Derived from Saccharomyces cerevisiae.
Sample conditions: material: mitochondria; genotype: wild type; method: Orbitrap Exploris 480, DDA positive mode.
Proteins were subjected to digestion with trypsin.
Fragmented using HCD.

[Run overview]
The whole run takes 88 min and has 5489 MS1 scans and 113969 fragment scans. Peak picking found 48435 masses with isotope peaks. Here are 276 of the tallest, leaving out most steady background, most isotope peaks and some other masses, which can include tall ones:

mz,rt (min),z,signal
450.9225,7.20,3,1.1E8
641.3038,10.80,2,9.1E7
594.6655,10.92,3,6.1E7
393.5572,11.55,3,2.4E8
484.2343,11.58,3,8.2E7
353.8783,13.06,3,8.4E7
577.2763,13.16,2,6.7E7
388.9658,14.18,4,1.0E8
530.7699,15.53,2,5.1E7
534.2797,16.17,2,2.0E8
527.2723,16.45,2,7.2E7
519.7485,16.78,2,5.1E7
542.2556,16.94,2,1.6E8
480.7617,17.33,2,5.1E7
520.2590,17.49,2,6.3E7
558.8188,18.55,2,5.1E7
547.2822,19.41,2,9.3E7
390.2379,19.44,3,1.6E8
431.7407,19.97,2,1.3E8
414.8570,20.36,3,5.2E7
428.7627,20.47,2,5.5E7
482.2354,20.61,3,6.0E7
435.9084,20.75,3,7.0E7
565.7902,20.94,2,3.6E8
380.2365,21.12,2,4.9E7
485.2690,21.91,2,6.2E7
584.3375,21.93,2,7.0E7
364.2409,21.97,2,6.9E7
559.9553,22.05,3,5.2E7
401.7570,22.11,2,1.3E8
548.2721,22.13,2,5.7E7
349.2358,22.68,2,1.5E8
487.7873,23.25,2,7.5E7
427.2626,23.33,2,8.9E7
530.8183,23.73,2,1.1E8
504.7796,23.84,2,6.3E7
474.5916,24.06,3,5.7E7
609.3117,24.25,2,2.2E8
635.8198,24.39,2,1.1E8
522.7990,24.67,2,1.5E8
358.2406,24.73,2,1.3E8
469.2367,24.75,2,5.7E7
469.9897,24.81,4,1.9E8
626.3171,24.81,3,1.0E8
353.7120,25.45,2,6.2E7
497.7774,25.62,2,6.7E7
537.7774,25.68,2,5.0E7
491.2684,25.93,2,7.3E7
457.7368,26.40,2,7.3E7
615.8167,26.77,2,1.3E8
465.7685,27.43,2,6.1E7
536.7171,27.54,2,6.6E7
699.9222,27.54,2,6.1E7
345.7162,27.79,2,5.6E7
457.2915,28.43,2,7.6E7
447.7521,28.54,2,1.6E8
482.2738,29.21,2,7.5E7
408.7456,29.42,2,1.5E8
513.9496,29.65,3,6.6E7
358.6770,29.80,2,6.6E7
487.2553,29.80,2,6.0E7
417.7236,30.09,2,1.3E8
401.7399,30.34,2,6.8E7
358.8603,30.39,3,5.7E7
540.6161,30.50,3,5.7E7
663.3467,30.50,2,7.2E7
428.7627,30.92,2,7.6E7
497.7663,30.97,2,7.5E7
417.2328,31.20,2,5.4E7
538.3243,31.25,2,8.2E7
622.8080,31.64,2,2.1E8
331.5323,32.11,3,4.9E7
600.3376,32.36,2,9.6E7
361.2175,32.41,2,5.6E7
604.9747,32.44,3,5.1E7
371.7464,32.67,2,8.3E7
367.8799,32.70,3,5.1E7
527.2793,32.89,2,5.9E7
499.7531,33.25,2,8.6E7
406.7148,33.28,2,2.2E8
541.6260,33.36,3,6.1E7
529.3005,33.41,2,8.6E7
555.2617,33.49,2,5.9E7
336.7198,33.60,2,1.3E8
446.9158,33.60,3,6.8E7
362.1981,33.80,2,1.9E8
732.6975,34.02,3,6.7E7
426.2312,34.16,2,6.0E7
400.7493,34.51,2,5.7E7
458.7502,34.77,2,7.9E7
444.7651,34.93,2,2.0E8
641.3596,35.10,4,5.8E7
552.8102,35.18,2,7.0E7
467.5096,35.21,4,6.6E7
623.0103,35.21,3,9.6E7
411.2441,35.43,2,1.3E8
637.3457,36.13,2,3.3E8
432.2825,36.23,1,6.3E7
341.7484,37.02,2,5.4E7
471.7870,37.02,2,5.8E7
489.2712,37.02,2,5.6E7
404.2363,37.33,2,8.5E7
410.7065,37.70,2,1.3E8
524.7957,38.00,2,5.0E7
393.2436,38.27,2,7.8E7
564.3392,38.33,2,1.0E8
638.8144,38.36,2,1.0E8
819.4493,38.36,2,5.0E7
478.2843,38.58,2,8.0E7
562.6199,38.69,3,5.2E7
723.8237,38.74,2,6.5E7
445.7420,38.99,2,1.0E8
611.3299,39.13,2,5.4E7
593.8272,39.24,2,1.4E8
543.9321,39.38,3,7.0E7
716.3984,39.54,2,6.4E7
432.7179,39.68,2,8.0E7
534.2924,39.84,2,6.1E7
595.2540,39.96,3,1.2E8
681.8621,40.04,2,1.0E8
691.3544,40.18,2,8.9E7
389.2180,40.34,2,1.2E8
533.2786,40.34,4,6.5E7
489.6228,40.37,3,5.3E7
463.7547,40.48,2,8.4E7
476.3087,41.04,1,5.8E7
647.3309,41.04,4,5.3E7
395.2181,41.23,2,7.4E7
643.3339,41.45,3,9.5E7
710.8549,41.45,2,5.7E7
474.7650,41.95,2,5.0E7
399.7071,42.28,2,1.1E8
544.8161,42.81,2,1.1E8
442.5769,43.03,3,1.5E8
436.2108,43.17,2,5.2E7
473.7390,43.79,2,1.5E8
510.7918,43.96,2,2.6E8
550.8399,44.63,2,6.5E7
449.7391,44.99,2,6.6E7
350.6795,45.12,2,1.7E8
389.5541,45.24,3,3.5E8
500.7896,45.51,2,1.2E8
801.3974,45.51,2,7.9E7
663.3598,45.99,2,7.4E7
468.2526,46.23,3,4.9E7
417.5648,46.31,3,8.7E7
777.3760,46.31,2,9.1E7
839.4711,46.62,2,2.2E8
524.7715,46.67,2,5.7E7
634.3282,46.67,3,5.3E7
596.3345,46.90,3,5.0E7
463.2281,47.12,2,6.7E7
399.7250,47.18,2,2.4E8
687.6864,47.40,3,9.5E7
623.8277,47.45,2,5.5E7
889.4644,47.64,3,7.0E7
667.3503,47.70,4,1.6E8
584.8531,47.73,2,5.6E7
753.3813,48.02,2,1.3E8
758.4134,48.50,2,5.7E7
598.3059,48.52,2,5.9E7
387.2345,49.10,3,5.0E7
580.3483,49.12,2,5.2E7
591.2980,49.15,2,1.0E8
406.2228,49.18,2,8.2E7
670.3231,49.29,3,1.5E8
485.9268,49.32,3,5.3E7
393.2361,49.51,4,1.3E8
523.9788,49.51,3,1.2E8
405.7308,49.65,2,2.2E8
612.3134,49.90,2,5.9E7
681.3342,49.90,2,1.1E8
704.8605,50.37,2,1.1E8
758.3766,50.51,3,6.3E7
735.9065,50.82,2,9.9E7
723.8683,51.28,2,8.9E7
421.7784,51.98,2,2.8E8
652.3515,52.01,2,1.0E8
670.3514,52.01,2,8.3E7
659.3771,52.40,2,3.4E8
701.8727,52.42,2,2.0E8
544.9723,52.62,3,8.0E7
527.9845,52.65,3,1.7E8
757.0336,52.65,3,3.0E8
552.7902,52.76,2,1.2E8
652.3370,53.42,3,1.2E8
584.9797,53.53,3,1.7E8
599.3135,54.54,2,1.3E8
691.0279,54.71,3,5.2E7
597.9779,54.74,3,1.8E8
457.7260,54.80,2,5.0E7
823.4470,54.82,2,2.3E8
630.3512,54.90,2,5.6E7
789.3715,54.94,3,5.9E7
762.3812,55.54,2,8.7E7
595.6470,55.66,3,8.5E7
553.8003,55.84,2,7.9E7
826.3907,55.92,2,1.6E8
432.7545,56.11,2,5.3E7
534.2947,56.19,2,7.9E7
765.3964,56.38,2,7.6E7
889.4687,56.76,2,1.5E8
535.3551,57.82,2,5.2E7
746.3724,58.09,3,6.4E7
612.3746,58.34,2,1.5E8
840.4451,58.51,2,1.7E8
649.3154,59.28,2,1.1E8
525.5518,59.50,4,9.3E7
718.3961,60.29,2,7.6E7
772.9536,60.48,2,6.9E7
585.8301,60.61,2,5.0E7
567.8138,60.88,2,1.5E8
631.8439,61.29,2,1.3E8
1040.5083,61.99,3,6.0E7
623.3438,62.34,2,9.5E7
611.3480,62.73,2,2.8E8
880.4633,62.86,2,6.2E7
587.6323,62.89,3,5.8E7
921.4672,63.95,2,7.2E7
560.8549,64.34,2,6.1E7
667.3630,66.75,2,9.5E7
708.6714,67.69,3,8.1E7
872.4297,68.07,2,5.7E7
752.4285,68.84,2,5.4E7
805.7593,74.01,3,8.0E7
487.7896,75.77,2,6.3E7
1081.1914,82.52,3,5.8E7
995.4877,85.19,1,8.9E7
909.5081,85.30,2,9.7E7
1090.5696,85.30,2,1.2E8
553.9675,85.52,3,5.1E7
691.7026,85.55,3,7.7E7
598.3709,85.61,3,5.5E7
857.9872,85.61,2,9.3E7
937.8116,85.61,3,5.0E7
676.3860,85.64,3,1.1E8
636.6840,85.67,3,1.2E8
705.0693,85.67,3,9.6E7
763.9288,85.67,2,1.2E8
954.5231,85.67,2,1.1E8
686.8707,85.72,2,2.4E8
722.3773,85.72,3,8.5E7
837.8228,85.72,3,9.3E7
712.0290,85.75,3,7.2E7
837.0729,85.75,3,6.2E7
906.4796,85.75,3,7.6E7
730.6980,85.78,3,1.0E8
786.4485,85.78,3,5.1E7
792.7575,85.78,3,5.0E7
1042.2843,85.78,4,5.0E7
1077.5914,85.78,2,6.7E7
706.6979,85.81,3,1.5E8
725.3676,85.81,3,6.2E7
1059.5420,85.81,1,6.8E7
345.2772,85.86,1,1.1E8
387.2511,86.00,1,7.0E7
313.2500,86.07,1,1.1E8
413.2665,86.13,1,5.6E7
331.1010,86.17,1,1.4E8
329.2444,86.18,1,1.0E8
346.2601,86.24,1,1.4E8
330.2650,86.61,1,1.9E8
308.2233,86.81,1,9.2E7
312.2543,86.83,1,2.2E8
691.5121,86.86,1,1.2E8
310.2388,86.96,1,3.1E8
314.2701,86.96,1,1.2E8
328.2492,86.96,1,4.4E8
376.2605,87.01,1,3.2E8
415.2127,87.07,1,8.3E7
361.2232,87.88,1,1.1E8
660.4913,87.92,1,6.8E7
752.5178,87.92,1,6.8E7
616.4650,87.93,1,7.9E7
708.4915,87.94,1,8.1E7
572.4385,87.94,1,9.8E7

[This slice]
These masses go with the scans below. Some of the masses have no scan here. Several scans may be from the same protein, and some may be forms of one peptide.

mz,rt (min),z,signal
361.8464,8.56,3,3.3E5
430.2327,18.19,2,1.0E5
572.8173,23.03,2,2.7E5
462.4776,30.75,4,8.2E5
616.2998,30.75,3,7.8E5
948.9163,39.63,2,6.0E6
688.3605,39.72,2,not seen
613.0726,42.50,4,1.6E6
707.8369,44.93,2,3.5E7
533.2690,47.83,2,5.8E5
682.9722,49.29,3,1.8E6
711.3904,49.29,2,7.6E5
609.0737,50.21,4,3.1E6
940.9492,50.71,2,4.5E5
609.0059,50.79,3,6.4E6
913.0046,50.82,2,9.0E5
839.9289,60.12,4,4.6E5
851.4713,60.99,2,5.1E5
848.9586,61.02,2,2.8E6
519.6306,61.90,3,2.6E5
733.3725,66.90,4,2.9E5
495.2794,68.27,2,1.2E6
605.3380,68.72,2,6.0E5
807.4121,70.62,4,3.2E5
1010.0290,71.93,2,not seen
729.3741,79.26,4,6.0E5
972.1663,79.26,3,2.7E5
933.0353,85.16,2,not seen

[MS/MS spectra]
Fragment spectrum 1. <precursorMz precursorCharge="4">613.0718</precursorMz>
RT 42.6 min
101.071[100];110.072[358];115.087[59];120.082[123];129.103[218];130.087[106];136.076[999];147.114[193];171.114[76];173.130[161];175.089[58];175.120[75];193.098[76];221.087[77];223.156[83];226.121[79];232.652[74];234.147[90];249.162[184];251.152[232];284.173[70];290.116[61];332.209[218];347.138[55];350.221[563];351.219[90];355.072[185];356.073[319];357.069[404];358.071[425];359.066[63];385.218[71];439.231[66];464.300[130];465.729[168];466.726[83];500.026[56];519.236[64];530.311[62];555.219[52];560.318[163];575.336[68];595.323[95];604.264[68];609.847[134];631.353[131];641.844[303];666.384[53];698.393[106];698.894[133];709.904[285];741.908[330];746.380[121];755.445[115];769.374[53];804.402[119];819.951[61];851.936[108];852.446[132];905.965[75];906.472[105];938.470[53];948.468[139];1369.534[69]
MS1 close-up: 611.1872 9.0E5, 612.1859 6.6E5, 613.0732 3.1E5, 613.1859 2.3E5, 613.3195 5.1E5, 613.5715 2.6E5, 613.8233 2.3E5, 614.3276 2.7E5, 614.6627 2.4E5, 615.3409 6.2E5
Peak labels: y1 +K 147.114; y2 +S 234.147; y10(2+) 560.318; y11(2+) +Y 641.844; y12(2+) +L 698.393; y13(2+) +S 741.908; y15(2+) +GY 851.936; b2 +HL 251.152; b3 +V 350.221; b5 +PQ 575.336; b8 +GN(+0.98)G 804.402; y1-H2O 129.103; y1-NH3 130.087; y11-CH4SO(2+) 609.847; y13-CH4SO(2+) 709.904; y15-CH4SO(2+) 819.951; b3-H2O 332.209; b10-NH3(2+) 519.236; a2 223.156; internal IG 171.114; internal PQ 226.121; internal YIRP 530.311; imm(Q) 101.071; imm(H) 110.072; imm(Y) 136.076; y12(2+)+i 698.894; y15(2+)+i 852.446
Best match: HLVPQGN(+0.98)GYSLYIRPTM(+15.99)IGTSK (strong, 90%)
From: Branched-chain-amino-acid aminotransferase, mitochondrial (BAT1, P38891)

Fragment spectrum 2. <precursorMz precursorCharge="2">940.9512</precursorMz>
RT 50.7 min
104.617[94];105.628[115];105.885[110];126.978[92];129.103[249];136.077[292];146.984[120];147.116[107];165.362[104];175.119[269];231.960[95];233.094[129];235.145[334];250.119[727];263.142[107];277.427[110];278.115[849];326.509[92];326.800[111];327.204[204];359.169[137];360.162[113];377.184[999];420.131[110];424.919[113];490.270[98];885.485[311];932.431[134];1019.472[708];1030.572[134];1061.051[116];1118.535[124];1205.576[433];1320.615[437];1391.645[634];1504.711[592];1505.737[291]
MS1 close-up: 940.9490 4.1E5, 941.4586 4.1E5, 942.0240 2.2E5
Peak labels: y1 +R 175.119; y7 932.431; y8 +S 1019.472; y9 +V 1118.535; y10 +S 1205.576; y11 +D 1320.615; y12 +A 1391.645; y13 +L 1504.711; b2 +NY 278.115; b3 +V 377.184; b4 +L 490.270; b3-H2O 359.169; b3-NH3 360.162; a2 250.119; internal YV-CO 235.145; internal YV 263.142; imm(Y) 136.077
Best match: NYVLADSVSQEEEEIR (very strong, 99%)
From: DNA polymerase gamma (MIP1, P15801)

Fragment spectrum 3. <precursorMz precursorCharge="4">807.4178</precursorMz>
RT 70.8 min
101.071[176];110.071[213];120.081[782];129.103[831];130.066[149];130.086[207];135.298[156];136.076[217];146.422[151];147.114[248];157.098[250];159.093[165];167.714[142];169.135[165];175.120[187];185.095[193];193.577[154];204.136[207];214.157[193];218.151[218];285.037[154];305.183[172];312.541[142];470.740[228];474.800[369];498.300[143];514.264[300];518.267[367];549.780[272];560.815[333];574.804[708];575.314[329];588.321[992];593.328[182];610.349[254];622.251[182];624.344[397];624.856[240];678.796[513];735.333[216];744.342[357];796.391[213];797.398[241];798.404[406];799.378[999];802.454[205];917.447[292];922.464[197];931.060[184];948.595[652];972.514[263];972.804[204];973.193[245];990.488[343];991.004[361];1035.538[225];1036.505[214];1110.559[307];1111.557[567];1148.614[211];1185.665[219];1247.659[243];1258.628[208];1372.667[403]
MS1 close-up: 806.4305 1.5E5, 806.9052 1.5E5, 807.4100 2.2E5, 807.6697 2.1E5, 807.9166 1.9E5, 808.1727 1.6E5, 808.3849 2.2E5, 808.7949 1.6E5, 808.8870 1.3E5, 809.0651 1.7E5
Peak labels: y1 +K 147.114; y2 +A 218.151; y3 +S 305.183; y5 +PW 588.321; y7 +TI 802.454; y17(2+) 990.488; b2 +PS 185.095; b3(2+) +K 157.098; b9 1035.538; b9(2+) 518.267; b10 +L 1148.614; b10(2+) 574.804; b11 +V 1247.659; b11(2+) 624.344; y1-H2O 129.103; y1-NH3 130.086; imm(Q) 101.071; imm(H) 110.071; imm(F) 120.081; imm(W) 159.093
Best match: PSKPRPNEELVFGQTFTDHMLTIPWSAK (strong, 90%)
From: Branched-chain-amino-acid aminotransferase, mitochondrial (BAT1, P38891)

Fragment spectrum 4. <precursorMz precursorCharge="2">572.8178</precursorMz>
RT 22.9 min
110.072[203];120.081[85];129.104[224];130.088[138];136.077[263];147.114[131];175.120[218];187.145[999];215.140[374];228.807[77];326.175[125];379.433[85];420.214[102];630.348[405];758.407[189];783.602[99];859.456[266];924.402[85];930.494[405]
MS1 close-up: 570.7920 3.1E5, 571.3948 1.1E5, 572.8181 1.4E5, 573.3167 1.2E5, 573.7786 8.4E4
Peak labels: y1 +K 147.114; y4 +DAS 420.214; y6 +PL 630.348; y8 +GA 758.407; y9 +T 859.456; y10 +A 930.494; b2 +TL 215.140; y1-H2O 129.104; y1-NH3 130.088; a2 187.145; internal PLD 326.175
Best match: TLATGAPLDASK (very strong, 99%)
From: Branched-chain-amino-acid aminotransferase, mitochondrial (BAT1, P38891)

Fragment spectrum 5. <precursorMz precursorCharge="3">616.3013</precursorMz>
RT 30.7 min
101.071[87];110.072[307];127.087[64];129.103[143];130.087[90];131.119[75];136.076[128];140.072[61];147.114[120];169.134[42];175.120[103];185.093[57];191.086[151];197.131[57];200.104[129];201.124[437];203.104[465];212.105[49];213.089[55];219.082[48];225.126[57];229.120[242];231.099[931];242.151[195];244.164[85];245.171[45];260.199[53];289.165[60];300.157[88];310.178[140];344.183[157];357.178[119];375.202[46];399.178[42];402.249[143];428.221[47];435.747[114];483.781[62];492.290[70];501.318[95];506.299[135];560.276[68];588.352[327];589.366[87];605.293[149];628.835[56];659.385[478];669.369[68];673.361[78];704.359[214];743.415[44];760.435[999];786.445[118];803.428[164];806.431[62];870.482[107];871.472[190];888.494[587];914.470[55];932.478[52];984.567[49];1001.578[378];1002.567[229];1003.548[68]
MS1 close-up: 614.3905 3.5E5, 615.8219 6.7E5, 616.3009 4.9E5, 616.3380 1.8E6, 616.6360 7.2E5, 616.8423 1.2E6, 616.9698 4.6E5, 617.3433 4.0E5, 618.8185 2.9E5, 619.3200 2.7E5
Peak labels: y1 +K 147.114; y2 +Y 310.178; y4 +PV 506.299; y5 +Y 669.369; y6 +H 806.431; y10(2+) 628.835; b2 +M(+15.99)A 219.082; y1-H2O 129.103; y1-NH3 130.087; b3-CH4SO 212.105; a2 191.086; imm(H) 110.072; imm(Y) 136.076
Best match: M(+15.99)AGSDIHEALHYPVYK (strong, 90%)
From: UPF0744 protein YSC83 (YSC83, P32792)

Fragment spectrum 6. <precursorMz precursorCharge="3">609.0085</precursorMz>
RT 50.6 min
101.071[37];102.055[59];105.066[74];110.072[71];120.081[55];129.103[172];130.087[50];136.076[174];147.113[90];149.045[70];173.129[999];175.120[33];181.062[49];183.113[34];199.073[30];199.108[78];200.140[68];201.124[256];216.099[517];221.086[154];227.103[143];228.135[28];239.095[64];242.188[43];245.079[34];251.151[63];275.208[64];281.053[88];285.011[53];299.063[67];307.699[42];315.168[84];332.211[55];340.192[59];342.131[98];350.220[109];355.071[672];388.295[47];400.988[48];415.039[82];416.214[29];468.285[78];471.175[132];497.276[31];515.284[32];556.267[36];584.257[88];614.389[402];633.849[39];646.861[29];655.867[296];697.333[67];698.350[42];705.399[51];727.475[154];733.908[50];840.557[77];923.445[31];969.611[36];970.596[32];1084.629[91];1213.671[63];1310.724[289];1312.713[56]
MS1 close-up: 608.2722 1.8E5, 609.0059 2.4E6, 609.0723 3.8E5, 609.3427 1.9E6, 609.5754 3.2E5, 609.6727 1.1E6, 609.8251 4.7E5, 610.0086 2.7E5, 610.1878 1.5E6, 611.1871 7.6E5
Peak labels: y1 +K 147.113; y2 +K 275.208; y3 +L 388.295; y5 +PE 614.389; y5(2+) 307.699; y6 +L 727.475; y7 +I 840.557; y8 +E 969.611; y9 +D 1084.629; y10 +E 1213.671; y11 +P 1310.724; y11(2+) 655.867; y12(2+) +V 705.399; b2 +SL 201.124; b4 +SQ 416.214; b5 +V 515.284; y1-H2O 129.103; y1-NH3 130.087; y11-H2O(2+) 646.861; b2-H2O 183.113; b5-H2O 497.276; a2 173.129; internal PE-CO 199.108; internal QV-CO 200.140; internal SQ 216.099; internal PE 227.103; internal QV 228.135; internal LK 242.188; internal ED 245.079; internal SQV 315.168; internal PED 342.131; internal PELK 468.285; internal PEDE 471.175; internal PEDEI 584.257; imm(Q) 101.071; imm(E) 102.055
Best match: SLSQVPEDEILPELKK (very strong, 99%)
From: Small ribosomal subunit protein uS2m (MRP4, P32902)

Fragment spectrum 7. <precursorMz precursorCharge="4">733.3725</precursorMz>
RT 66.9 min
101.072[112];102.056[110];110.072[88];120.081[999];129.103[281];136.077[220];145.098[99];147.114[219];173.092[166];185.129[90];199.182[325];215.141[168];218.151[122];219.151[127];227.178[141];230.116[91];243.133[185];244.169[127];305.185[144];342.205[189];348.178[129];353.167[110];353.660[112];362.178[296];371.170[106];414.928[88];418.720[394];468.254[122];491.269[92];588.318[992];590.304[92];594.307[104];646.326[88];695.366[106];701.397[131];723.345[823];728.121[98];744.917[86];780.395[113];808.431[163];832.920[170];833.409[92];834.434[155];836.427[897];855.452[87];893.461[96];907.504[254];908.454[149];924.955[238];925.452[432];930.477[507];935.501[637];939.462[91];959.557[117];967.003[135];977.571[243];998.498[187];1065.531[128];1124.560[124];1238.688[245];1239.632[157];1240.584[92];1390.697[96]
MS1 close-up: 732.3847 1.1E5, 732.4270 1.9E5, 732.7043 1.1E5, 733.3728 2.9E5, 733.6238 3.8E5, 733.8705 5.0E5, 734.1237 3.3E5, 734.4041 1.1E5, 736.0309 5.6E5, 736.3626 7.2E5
Compared with scan 3, this peptide measures about 296.18 Da lighter. Shared peaks include scan 3's y1, y2, y3 and y5.
Peak labels: y1 +K 147.114; y2 +A 218.151; y3 +S 305.185; y4 +W 491.269; y5 +P 588.318; y6 +I 701.397; y16(2+) 924.955; y17(2+) +F 998.498; b5 594.307; b6 +E 723.345; b6(2+) 362.178; b7 +L 836.427; b7(2+) 418.720; b8 +V 935.501; b8(2+) 468.254; y1-H2O 129.103; y6-H2O(2+) 342.205; b6-H2O(2+) 353.167; b6-NH3(2+) 353.660; b9-NH3 1065.531; a7 808.431; a8 907.504; internal LT 215.141; internal QT 230.116; imm(Q) 101.072; imm(E) 102.056; imm(H) 110.072; imm(F) 120.081; y16(2+)+i 925.452
Best match: PRPNEELVFGQTFTDHM(+15.99)LTIPWSAK (strong, 90%)
From: Branched-chain-amino-acid aminotransferase, mitochondrial (BAT1, P38891)

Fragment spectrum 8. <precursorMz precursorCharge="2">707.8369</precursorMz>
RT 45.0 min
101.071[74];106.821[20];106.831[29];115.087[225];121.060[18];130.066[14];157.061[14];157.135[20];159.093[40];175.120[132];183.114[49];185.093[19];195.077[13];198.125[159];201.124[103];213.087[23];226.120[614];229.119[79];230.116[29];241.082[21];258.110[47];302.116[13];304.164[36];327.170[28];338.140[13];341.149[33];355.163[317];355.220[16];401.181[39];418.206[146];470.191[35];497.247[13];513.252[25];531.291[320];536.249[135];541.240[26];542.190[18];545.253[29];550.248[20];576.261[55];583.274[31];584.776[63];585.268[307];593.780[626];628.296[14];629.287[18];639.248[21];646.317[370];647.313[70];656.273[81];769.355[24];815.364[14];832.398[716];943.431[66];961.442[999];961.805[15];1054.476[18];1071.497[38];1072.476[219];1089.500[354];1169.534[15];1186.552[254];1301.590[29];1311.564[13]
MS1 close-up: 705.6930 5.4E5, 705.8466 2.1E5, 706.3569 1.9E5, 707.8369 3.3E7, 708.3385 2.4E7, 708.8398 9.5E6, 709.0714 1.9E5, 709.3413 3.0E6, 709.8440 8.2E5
Peak labels: y1 +R 175.120; y2 +E 304.164; y3 +N 418.206; y4 +I 531.291; y5 +D 646.317; y6 +W 832.398; y7 +E 961.442; y8 +Q 1089.500; y8(2+) 545.253; y9 +P 1186.552; y9(2+) 593.780; y10 +D 1301.590; b2 +LD 229.119; b5 +PQE 583.274; b6 +W 769.355; y3-NH3 401.181; y5-NH3 629.287; y6-NH3 815.364; y7-H2O 943.431; y8-H2O 1071.497; y8-NH3 1072.476; y8-H2O(2+) 536.249; y9-NH3 1169.534; y9-H2O(2+) 584.776; y9-NH3(2+) 585.268; a2 201.124; internal DP-CO 185.093; internal PQ-CO 198.125; internal DP 213.087; internal PQ 226.120; internal QE-CO 230.116; internal QE 258.110; internal WD 302.116; internal DPQ 341.149; internal PQE 355.163; internal DPQE 470.191; internal PQEW 541.240; internal PQEWD 656.273; imm(Q) 101.071; imm(W) 159.093
Best match: LDPQEWDINER (very strong, 99%)
From: Branched-chain-amino-acid aminotransferase, mitochondrial (BAT1, P38891)

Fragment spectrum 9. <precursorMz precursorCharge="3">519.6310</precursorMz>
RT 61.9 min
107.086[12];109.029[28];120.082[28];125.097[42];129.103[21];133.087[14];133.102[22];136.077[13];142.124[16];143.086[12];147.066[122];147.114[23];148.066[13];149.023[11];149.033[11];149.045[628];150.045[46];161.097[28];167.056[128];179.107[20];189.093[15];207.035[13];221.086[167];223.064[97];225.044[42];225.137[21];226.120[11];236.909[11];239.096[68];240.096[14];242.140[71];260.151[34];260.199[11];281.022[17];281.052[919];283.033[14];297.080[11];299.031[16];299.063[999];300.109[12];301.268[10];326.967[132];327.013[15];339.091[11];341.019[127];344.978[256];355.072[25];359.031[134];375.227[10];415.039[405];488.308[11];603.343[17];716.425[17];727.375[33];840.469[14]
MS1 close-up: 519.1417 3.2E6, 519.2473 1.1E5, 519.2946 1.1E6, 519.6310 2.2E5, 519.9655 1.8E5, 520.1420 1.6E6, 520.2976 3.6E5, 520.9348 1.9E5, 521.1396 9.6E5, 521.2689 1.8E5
Peak labels: y1 +K 147.114; y2 +L 260.199; y3 +D 375.227; y4 +L 488.308; y5 +D 603.343; y6 +L 716.425; b6 727.375; b7 +I 840.469; y1-H2O 129.103; y3-H2O(2+) 179.107
Best match: LNVRDEILDLDLK selected as M+1 (strong, 90%)
From: Mitochondrial distribution and morphology protein 32 (MDM32, Q12171)

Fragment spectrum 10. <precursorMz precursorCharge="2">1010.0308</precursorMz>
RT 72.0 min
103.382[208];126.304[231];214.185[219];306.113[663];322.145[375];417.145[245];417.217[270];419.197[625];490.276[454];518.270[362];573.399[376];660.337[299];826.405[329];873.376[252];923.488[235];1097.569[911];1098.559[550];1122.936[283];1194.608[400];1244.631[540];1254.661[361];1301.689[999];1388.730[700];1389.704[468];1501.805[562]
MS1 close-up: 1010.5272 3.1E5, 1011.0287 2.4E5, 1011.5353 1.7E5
Peak labels: y5 573.399; y11 1301.689; y12 +S 1388.730; y13 +L 1501.805; b3 +ASM(+15.99) 306.113; b4 +L 419.197; b5 +V 518.270; b10-H2O 1098.559; a5 490.276
Best match: ASM(+15.99)LVLSPDWESNSILIK (strong, 90%)
From: Mitochondrial distribution and morphology protein 32 (MDM32, Q12171)

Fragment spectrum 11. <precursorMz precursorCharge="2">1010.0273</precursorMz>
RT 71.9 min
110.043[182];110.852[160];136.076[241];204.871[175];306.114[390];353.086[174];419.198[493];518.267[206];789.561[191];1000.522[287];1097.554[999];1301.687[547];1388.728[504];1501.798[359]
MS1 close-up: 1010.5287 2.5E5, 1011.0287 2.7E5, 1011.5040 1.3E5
Same precursor as scan 10 and at about the same time. The peaks in common include that scan's b3, b4, b5, y11 and y13.
Peak labels: y11 1301.687; y13 +LS 1501.798; b3 +ASM(+15.99) 306.114; b4 +L 419.198; b5 +V 518.267
Best match: ASM(+15.99)LVLSPDWESNSILIK (strong, 90%)
From: Mitochondrial distribution and morphology protein 32 (MDM32, Q12171)

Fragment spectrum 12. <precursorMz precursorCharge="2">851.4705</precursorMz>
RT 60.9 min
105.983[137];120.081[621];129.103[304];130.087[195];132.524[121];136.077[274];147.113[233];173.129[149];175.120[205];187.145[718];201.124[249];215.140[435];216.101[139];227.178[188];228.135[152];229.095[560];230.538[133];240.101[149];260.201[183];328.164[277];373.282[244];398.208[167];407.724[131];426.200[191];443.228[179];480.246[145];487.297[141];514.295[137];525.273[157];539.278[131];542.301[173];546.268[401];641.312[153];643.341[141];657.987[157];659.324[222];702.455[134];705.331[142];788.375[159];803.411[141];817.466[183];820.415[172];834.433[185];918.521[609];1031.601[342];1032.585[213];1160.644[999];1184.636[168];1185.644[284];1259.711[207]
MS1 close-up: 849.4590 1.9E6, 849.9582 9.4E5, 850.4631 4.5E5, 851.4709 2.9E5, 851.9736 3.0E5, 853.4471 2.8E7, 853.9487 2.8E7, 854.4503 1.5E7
Peak labels: y1 +K 147.113; y2 +L 260.201; y3 +L 373.282; y7 817.466; y8 +T 918.521; y9 +I 1031.601; y10 +E 1160.644; y11 +V 1259.711; b2 +TL 215.140; b4 +NN 443.228; b5 +V 542.301; y1-H2O 129.103; y1-NH3 130.087; b4-NH3 426.200; b5-NH3 525.273; a2 187.145; internal IL 227.178; internal LN 228.135; internal NN 229.095; internal NNV 328.164
Best match: TLNNVEITDSEILLK (very strong, 99%)
From: Mitochondrial distribution and morphology protein 32 (MDM32, Q12171)

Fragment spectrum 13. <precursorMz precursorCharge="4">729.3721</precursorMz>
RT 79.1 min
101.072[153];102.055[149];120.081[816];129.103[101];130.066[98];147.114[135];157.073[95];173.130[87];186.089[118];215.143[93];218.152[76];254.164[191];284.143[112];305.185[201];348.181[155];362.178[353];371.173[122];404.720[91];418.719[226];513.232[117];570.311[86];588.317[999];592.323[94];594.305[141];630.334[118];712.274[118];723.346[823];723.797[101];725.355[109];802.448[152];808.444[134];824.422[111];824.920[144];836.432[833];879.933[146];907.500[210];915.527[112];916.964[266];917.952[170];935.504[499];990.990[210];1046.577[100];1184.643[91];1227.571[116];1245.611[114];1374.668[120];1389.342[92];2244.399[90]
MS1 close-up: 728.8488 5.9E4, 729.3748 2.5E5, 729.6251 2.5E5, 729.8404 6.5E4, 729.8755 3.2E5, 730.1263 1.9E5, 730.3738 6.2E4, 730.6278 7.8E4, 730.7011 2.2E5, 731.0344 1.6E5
Relative to scan 7, the neutral mass is about 16.00 Da lighter. Recurring here: that scan's b6(2+), b7, b7(2+), b8, y1, y2, y3 and y5. Shifted by that mass, divided by the ion's charge: that scan's y16(2+) to 916.964.
Peak labels: y1 +K 147.114; y2 +A 218.152; y3 +S 305.185; y5 +PW 588.317; y7 +TI 802.448; y8 +L 915.527; y9 +M 1046.577; y10(2+) +H 592.323; y14(2+) 824.422; y16(2+) +GQ 916.964; b2 +PR 254.164; b5 +PNE 594.305; b6 +E 723.346; b6(2+) 362.178; b7 +L 836.432; b7(2+) 418.719; b8 +V 935.504; y1-H2O 129.103; y5-H2O 570.311; y15-NH3(2+) 879.933; a7 808.444; internal GQ 186.089; internal LT 215.143; internal PW 284.143; internal PWS 371.173; imm(Q) 101.072; imm(E) 102.055; imm(F) 120.081; y14(2+)+i 824.920
Best match: PRPNEELVFGQTFTDHMLTIPWSAK (very strong, 99%)
From: Branched-chain-amino-acid aminotransferase, mitochondrial (BAT1, P38891)

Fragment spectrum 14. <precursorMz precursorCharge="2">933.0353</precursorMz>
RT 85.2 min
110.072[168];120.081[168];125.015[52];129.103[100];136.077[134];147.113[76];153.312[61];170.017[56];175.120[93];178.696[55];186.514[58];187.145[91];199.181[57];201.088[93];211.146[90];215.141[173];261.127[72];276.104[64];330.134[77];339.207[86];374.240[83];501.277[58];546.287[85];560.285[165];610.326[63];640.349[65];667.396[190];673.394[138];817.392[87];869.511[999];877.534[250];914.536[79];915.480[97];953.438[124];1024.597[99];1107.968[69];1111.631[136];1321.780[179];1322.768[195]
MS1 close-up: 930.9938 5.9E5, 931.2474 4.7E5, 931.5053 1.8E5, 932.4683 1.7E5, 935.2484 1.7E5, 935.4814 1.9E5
Peak labels: y1 +R 175.120; y6 667.396; y8 +PL 877.534; y9 +F 1024.597; y10 +S 1111.631; y12 +PI 1321.780; b2 +TL 215.141; a2 187.145; internal PLQ 339.207; imm(F) 120.081
Best match: TLITDPISFPLPPLQGR (strong, 90%)
From: DNA polymerase gamma (MIP1, P15801)

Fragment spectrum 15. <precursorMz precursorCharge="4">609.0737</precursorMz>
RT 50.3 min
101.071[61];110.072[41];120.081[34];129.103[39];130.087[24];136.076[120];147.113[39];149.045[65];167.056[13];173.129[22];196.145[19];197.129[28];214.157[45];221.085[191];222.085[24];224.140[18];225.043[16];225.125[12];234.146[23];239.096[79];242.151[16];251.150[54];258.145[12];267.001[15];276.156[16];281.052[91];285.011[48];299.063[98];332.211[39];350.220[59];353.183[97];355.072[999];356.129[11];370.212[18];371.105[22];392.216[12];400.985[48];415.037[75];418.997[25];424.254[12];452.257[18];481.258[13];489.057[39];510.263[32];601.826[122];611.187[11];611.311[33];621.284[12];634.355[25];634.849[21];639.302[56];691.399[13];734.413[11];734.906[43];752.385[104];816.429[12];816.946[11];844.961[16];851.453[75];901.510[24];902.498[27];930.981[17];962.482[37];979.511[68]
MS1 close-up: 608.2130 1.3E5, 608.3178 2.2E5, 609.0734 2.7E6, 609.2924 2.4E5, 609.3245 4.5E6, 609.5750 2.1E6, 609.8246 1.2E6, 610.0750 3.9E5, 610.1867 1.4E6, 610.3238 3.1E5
Relative to scan 1, this peptide measures about 15.99 Da lighter. The peaks in common include scan 1's b2, b3, y1 and y2.
Peak labels: y1 +K 147.113; y2 +S 234.146; y4 +GT 392.216; b2 +HL 251.150; b3 +V 350.220; b4(2+) +P 224.140; y1-H2O 129.103; y1-NH3 130.087; y8-H2O 816.429; b3-H2O 332.211; imm(Q) 101.071; imm(H) 110.072; imm(Y) 136.076
Best match: HLVPQGN(+0.98)GYSLYIRPTMIGTSK (moderate, 80%)
From: Branched-chain-amino-acid aminotransferase, mitochondrial (BAT1, P38891), if the peptide is right

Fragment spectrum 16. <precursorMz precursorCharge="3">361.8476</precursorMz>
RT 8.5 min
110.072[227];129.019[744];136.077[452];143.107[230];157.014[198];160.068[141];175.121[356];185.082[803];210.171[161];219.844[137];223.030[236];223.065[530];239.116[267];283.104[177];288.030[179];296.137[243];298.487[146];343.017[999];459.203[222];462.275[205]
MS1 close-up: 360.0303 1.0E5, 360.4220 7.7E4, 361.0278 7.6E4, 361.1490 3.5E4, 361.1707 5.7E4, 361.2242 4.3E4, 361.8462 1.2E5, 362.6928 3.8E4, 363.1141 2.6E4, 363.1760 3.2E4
Peak labels: y1 +R 175.121; y4 +VST 462.275; b2 +TH 239.116; b3 +G 296.137; b4 +Y 459.203; imm(H) 110.072; imm(Y) 136.077
Best match: THGYYVSTR (very strong, 99%)
From: Small ribosomal subunit protein uS2m (MRP4, P32902)

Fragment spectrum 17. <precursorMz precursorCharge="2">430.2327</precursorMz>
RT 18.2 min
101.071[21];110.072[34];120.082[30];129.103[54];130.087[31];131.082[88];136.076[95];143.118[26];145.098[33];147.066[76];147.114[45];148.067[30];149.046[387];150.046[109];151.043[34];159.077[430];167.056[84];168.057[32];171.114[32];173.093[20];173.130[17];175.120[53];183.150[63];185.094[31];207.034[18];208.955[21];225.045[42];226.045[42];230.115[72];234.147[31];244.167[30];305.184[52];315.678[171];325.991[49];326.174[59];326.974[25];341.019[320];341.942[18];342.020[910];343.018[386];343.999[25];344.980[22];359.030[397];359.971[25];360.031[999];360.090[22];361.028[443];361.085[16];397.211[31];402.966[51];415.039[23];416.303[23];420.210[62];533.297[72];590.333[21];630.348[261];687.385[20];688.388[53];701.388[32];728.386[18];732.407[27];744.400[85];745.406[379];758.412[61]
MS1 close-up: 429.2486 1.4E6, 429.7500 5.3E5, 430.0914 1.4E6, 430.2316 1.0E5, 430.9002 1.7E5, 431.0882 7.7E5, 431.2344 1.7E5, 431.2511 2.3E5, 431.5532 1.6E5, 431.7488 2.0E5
Relative to scan 4, the neutral mass is about 285.17 Da lighter. The peaks in common include that scan's y1, y4, y6 and y8.
Peak labels: y1 +K 147.114; y2 +S 234.147; y3 +A 305.184; y4 +D 420.210; y5 +L 533.297; y6 +P 630.348; y6(2+) 315.678; y7 +A 701.388; y8 +G 758.412; b2 +TG 159.077; b3 +A 230.115; y1-H2O 129.103; y1-NH3 130.087; a2 131.082
Best match: TGAPLDASK (very strong, 99%)
From: Branched-chain-amino-acid aminotransferase, mitochondrial (BAT1, P38891)

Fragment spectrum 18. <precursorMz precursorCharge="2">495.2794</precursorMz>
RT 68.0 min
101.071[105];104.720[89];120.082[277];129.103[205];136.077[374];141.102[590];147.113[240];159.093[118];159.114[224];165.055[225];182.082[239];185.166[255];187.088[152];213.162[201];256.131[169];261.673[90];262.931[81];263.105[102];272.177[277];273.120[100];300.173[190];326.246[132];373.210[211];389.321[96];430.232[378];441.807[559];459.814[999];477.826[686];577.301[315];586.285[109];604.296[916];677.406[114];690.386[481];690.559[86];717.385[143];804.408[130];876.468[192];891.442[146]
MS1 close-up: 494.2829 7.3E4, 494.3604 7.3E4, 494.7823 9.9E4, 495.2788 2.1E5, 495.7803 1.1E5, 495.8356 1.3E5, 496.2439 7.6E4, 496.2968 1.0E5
Peak labels: y1 +K 147.113; y3 +PE 373.210; y4 +G 430.232; y5 +F 577.301; y6 +L 690.386; y7 +W 876.468; b2 +LW 300.173; y1-H2O 129.103; a2 272.177; imm(F) 120.082; imm(W) 159.093
Best match: LWLFGPEK (very strong, 99%)
From: Branched-chain-amino-acid aminotransferase, mitochondrial (BAT1, P38891)

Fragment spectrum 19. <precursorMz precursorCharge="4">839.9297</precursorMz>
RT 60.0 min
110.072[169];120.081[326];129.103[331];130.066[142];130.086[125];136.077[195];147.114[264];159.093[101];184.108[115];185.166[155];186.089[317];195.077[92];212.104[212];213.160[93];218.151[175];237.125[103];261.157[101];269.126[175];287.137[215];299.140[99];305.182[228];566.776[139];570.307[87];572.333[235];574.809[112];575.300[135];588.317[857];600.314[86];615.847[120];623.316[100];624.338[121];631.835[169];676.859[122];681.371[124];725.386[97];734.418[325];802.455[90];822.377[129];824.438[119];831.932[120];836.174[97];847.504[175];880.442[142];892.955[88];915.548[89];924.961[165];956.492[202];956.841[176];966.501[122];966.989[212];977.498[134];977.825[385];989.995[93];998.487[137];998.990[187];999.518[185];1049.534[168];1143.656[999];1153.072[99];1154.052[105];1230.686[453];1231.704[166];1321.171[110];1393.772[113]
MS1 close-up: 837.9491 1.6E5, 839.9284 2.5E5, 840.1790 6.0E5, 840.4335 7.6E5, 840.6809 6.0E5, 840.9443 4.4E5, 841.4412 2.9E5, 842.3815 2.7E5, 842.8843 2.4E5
Against scan 7, this peptide measures about 426.23 Da heavier. The peaks in common include that scan's y1, y2, y3, y5, y16(2+) and y17(2+). Moved by the same mass, divided by the ion's charge: that scan's b6(2+) to 575.300 (b10(2+) here), b7(2+) to 631.835 (b11(2+) here), b8(2+) to 681.371 (b12(2+) here).
Peak labels: y1 +K 147.114; y2 +A 218.151; y3 +S 305.182; y5 +PW 588.317; y7 +TI 802.455; y8 +L 915.548; y10(2+) +HM(+15.99) 600.314; y16(2+) 924.961; y17(2+) +F 998.487; y25(3+) 977.498; b2 +NP 212.104; b3 +S 299.140; b10(2+) 575.300; b11(2+) +L 631.835; b12(2+) +V 681.371; y1-H2O 129.103; y1-NH3 130.086; y4-H2O(2+) 237.125; y5-H2O 570.307; y16-CH4SO(2+) 892.955; y17-NH3(2+) 989.995; b2-NH3 195.077; b10-NH3(2+) 566.776; b11-NH3(2+) 623.316; a2 184.108; internal GQT-H2O 269.126; internal GQT 287.137; imm(H) 110.072; imm(F) 120.081; imm(W) 159.093; y25(3+)+i 977.825; y17(2+)+i 998.990
Best match: NPSKPRPNEELVFGQTFTDHM(+15.99)LTIPWSAK (strong, 90%)
From: Branched-chain-amino-acid aminotransferase, mitochondrial (BAT1, P38891)

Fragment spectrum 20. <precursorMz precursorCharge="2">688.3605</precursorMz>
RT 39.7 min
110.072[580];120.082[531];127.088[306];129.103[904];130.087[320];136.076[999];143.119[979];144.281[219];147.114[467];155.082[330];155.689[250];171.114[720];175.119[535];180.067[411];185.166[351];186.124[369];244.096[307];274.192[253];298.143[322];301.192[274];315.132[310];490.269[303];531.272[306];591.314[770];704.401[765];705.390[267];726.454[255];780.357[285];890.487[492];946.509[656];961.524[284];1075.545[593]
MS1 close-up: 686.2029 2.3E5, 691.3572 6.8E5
Peak labels: y1 +K 147.114; y5 490.269; y6 +T 591.314; y7 +L 704.401; y8 +W 890.487; y9 +A 961.524; y10 +N 1075.545; b2 +AV 171.114; y1-H2O 129.103; y1-NH3 130.087; a2 143.119; internal ENA 315.132
Best match: AVENAWLTASNAK selected as M+1 (very strong, 99%)
From: DNA polymerase gamma (MIP1, P15801)

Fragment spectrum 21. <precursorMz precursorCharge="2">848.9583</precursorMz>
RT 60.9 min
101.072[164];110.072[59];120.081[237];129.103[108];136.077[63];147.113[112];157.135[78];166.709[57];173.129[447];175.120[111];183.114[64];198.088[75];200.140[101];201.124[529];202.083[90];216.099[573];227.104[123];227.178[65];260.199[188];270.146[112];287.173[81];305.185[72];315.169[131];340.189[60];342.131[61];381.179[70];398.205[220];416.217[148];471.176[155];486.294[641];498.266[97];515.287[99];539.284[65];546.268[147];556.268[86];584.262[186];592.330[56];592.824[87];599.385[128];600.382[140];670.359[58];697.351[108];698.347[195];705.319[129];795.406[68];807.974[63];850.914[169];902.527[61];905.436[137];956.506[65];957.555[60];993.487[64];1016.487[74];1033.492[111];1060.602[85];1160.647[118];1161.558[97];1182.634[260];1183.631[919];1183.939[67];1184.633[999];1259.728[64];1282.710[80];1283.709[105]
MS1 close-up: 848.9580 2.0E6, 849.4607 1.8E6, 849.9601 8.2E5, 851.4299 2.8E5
Against scan 6, the neutral mass is about 128.10 Da lighter. Recurring here: that scan's b2, b4, b5 and y1. Shifted by that mass: that scan's y3 to 260.199 (y2 here), y5 to 486.294 (y4 here), y6 to 599.385 (y5 here), y11 to 1182.634 (y10 here).
Peak labels: y1 +K 147.113; y2 +L 260.199; y4 +PE 486.294; y5 +L 599.385; y10 1182.634; b2 +SL 201.124; b4 +SQ 416.217; b5 +V 515.287; y1-H2O 129.103; b2-H2O 183.114; b3-H2O 270.146; b4-H2O 398.205; b5-NH3 498.266; a2 173.129; internal SQV 315.169; internal LPE 340.189; internal PED 342.131; internal PEDE 471.176; internal PEDEI 584.262; imm(Q) 101.072
Best match: SLSQVPEDEILPELK (very strong, 99%)
From: Small ribosomal subunit protein uS2m (MRP4, P32902)

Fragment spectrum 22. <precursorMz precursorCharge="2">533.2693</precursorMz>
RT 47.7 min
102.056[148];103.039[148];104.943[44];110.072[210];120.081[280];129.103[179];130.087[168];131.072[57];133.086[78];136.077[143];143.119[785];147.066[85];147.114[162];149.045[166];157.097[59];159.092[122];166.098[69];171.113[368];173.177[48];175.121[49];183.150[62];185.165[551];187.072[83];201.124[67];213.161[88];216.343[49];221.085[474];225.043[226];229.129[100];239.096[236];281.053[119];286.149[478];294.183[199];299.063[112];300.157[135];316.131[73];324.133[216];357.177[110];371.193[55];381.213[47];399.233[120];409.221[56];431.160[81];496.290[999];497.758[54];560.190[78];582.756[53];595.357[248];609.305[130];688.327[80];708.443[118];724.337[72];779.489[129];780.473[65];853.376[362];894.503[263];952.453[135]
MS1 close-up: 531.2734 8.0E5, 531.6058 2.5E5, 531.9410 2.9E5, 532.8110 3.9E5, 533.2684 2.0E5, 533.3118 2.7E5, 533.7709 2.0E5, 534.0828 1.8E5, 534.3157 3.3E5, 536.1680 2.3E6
Peak labels: y1 +K 147.114; y2 +F 294.183; y4 +WE 609.305; y5 +D 724.337; y6 +E 853.376; y7 +V 952.453; b2 +IV 213.161; y1-H2O 129.103; y1-NH3 130.087; a2 185.165; internal EDW 431.160; imm(E) 102.056; imm(F) 120.081; imm(W) 159.092
Best match: IVEDWEFK (very strong, 99%)
From: Mitochondrial distribution and morphology protein 32 (MDM32, Q12171)

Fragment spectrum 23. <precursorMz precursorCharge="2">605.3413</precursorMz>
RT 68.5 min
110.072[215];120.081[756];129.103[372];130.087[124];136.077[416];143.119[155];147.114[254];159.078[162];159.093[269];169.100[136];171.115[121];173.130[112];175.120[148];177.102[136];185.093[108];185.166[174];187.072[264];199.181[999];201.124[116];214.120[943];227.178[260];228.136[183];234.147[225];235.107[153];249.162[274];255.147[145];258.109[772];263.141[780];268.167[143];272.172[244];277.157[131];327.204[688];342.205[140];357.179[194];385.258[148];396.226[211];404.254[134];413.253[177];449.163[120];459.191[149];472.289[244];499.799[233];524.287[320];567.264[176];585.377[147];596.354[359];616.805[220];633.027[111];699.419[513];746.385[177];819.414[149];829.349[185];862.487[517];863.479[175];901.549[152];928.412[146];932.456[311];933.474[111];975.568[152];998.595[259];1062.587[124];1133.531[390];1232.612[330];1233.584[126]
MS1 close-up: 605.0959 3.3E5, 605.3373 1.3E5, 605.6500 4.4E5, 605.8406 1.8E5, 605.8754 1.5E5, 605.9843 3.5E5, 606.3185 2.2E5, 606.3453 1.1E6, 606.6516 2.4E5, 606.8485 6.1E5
Peak labels: y1 +R 175.120; y2 +P 272.172; y3 +L 385.258; y4 +S 472.289; y5 +L 585.377; y6 +N 699.419; y7 +Y 862.487; y8 +I 975.568; y9 +S 1062.587; b2 +FS 235.107; y2-NH3 255.147; imm(F) 120.081; imm(Y) 136.077
Best match: FSIYNLSLPR (strong, 90%)
From: Mitochondrial distribution and morphology protein 32 (MDM32, Q12171)

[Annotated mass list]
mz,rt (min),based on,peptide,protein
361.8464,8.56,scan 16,THGYYVSTR,MRP4
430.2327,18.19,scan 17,TGAPLDASK,BAT1
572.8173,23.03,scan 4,TLATGAPLDASK,BAT1
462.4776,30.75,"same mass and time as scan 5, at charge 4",M(+15.99)AGSDIHEALHYPVYK,YSC83
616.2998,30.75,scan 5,M(+15.99)AGSDIHEALHYPVYK,YSC83
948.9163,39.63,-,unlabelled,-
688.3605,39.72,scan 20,AVENAWLTASNAK selected as M+1,MIP1
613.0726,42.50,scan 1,HLVPQGN(+0.98)GYSLYIRPTM(+15.99)IGTSK,BAT1
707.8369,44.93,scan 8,LDPQEWDINER,BAT1
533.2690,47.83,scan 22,IVEDWEFK,MDM32
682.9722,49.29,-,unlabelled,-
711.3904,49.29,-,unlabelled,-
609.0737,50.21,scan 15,HLVPQGN(+0.98)GYSLYIRPTMIGTSK (uncertain),"BAT1, if the peptide is right"
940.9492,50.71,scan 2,NYVLADSVSQEEEEIR,MIP1
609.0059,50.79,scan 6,SLSQVPEDEILPELKK,MRP4
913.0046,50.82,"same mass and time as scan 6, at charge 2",SLSQVPEDEILPELKK,MRP4
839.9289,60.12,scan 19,NPSKPRPNEELVFGQTFTDHM(+15.99)LTIPWSAK,BAT1
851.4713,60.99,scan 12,TLNNVEITDSEILLK,MDM32
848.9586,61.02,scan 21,SLSQVPEDEILPELK,MRP4
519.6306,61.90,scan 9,LNVRDEILDLDLK selected as M+1,MDM32
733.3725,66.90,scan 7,PRPNEELVFGQTFTDHM(+15.99)LTIPWSAK,BAT1
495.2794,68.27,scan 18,LWLFGPEK,BAT1
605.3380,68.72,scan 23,FSIYNLSLPR,MDM32
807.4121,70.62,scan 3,PSKPRPNEELVFGQTFTDHMLTIPWSAK,BAT1
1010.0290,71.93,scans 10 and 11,ASM(+15.99)LVLSPDWESNSILIK,MDM32
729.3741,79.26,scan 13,PRPNEELVFGQTFTDHMLTIPWSAK,BAT1
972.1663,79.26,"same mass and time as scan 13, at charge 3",PRPNEELVFGQTFTDHMLTIPWSAK,BAT1
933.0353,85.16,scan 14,TLITDPISFPLPPLQGR,MIP1

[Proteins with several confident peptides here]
- Scans 1, 3, 4, 7, 8, 13, 17, 18 and 19: 8 peptides of Branched-chain-amino-acid aminotransferase, mitochondrial (BAT1, P38891). These scans cover residues 16-27, 35-63, 148-169, 243-250 and 300-310 of its 393 residues. Scan 15 may belong here too.
- Scans 2, 14 and 20: 3 peptides of DNA polymerase gamma (MIP1, P15801). These scans cover residues 91-107, 524-539 and 657-669 of its 1254 residues.
- Scans 6, 16 and 21: 3 peptides of Small ribosomal subunit protein uS2m (MRP4, P32902). These scans cover residues 60-75 and 266-274 of its 394 residues.
- Scans 9, 10, 11, 12, 22 and 23: 5 peptides of Mitochondrial distribution and morphology protein 32 (MDM32, Q12171). These scans cover residues 197-214, 216-228, 284-298, 311-320 and 589-596 of its 622 residues.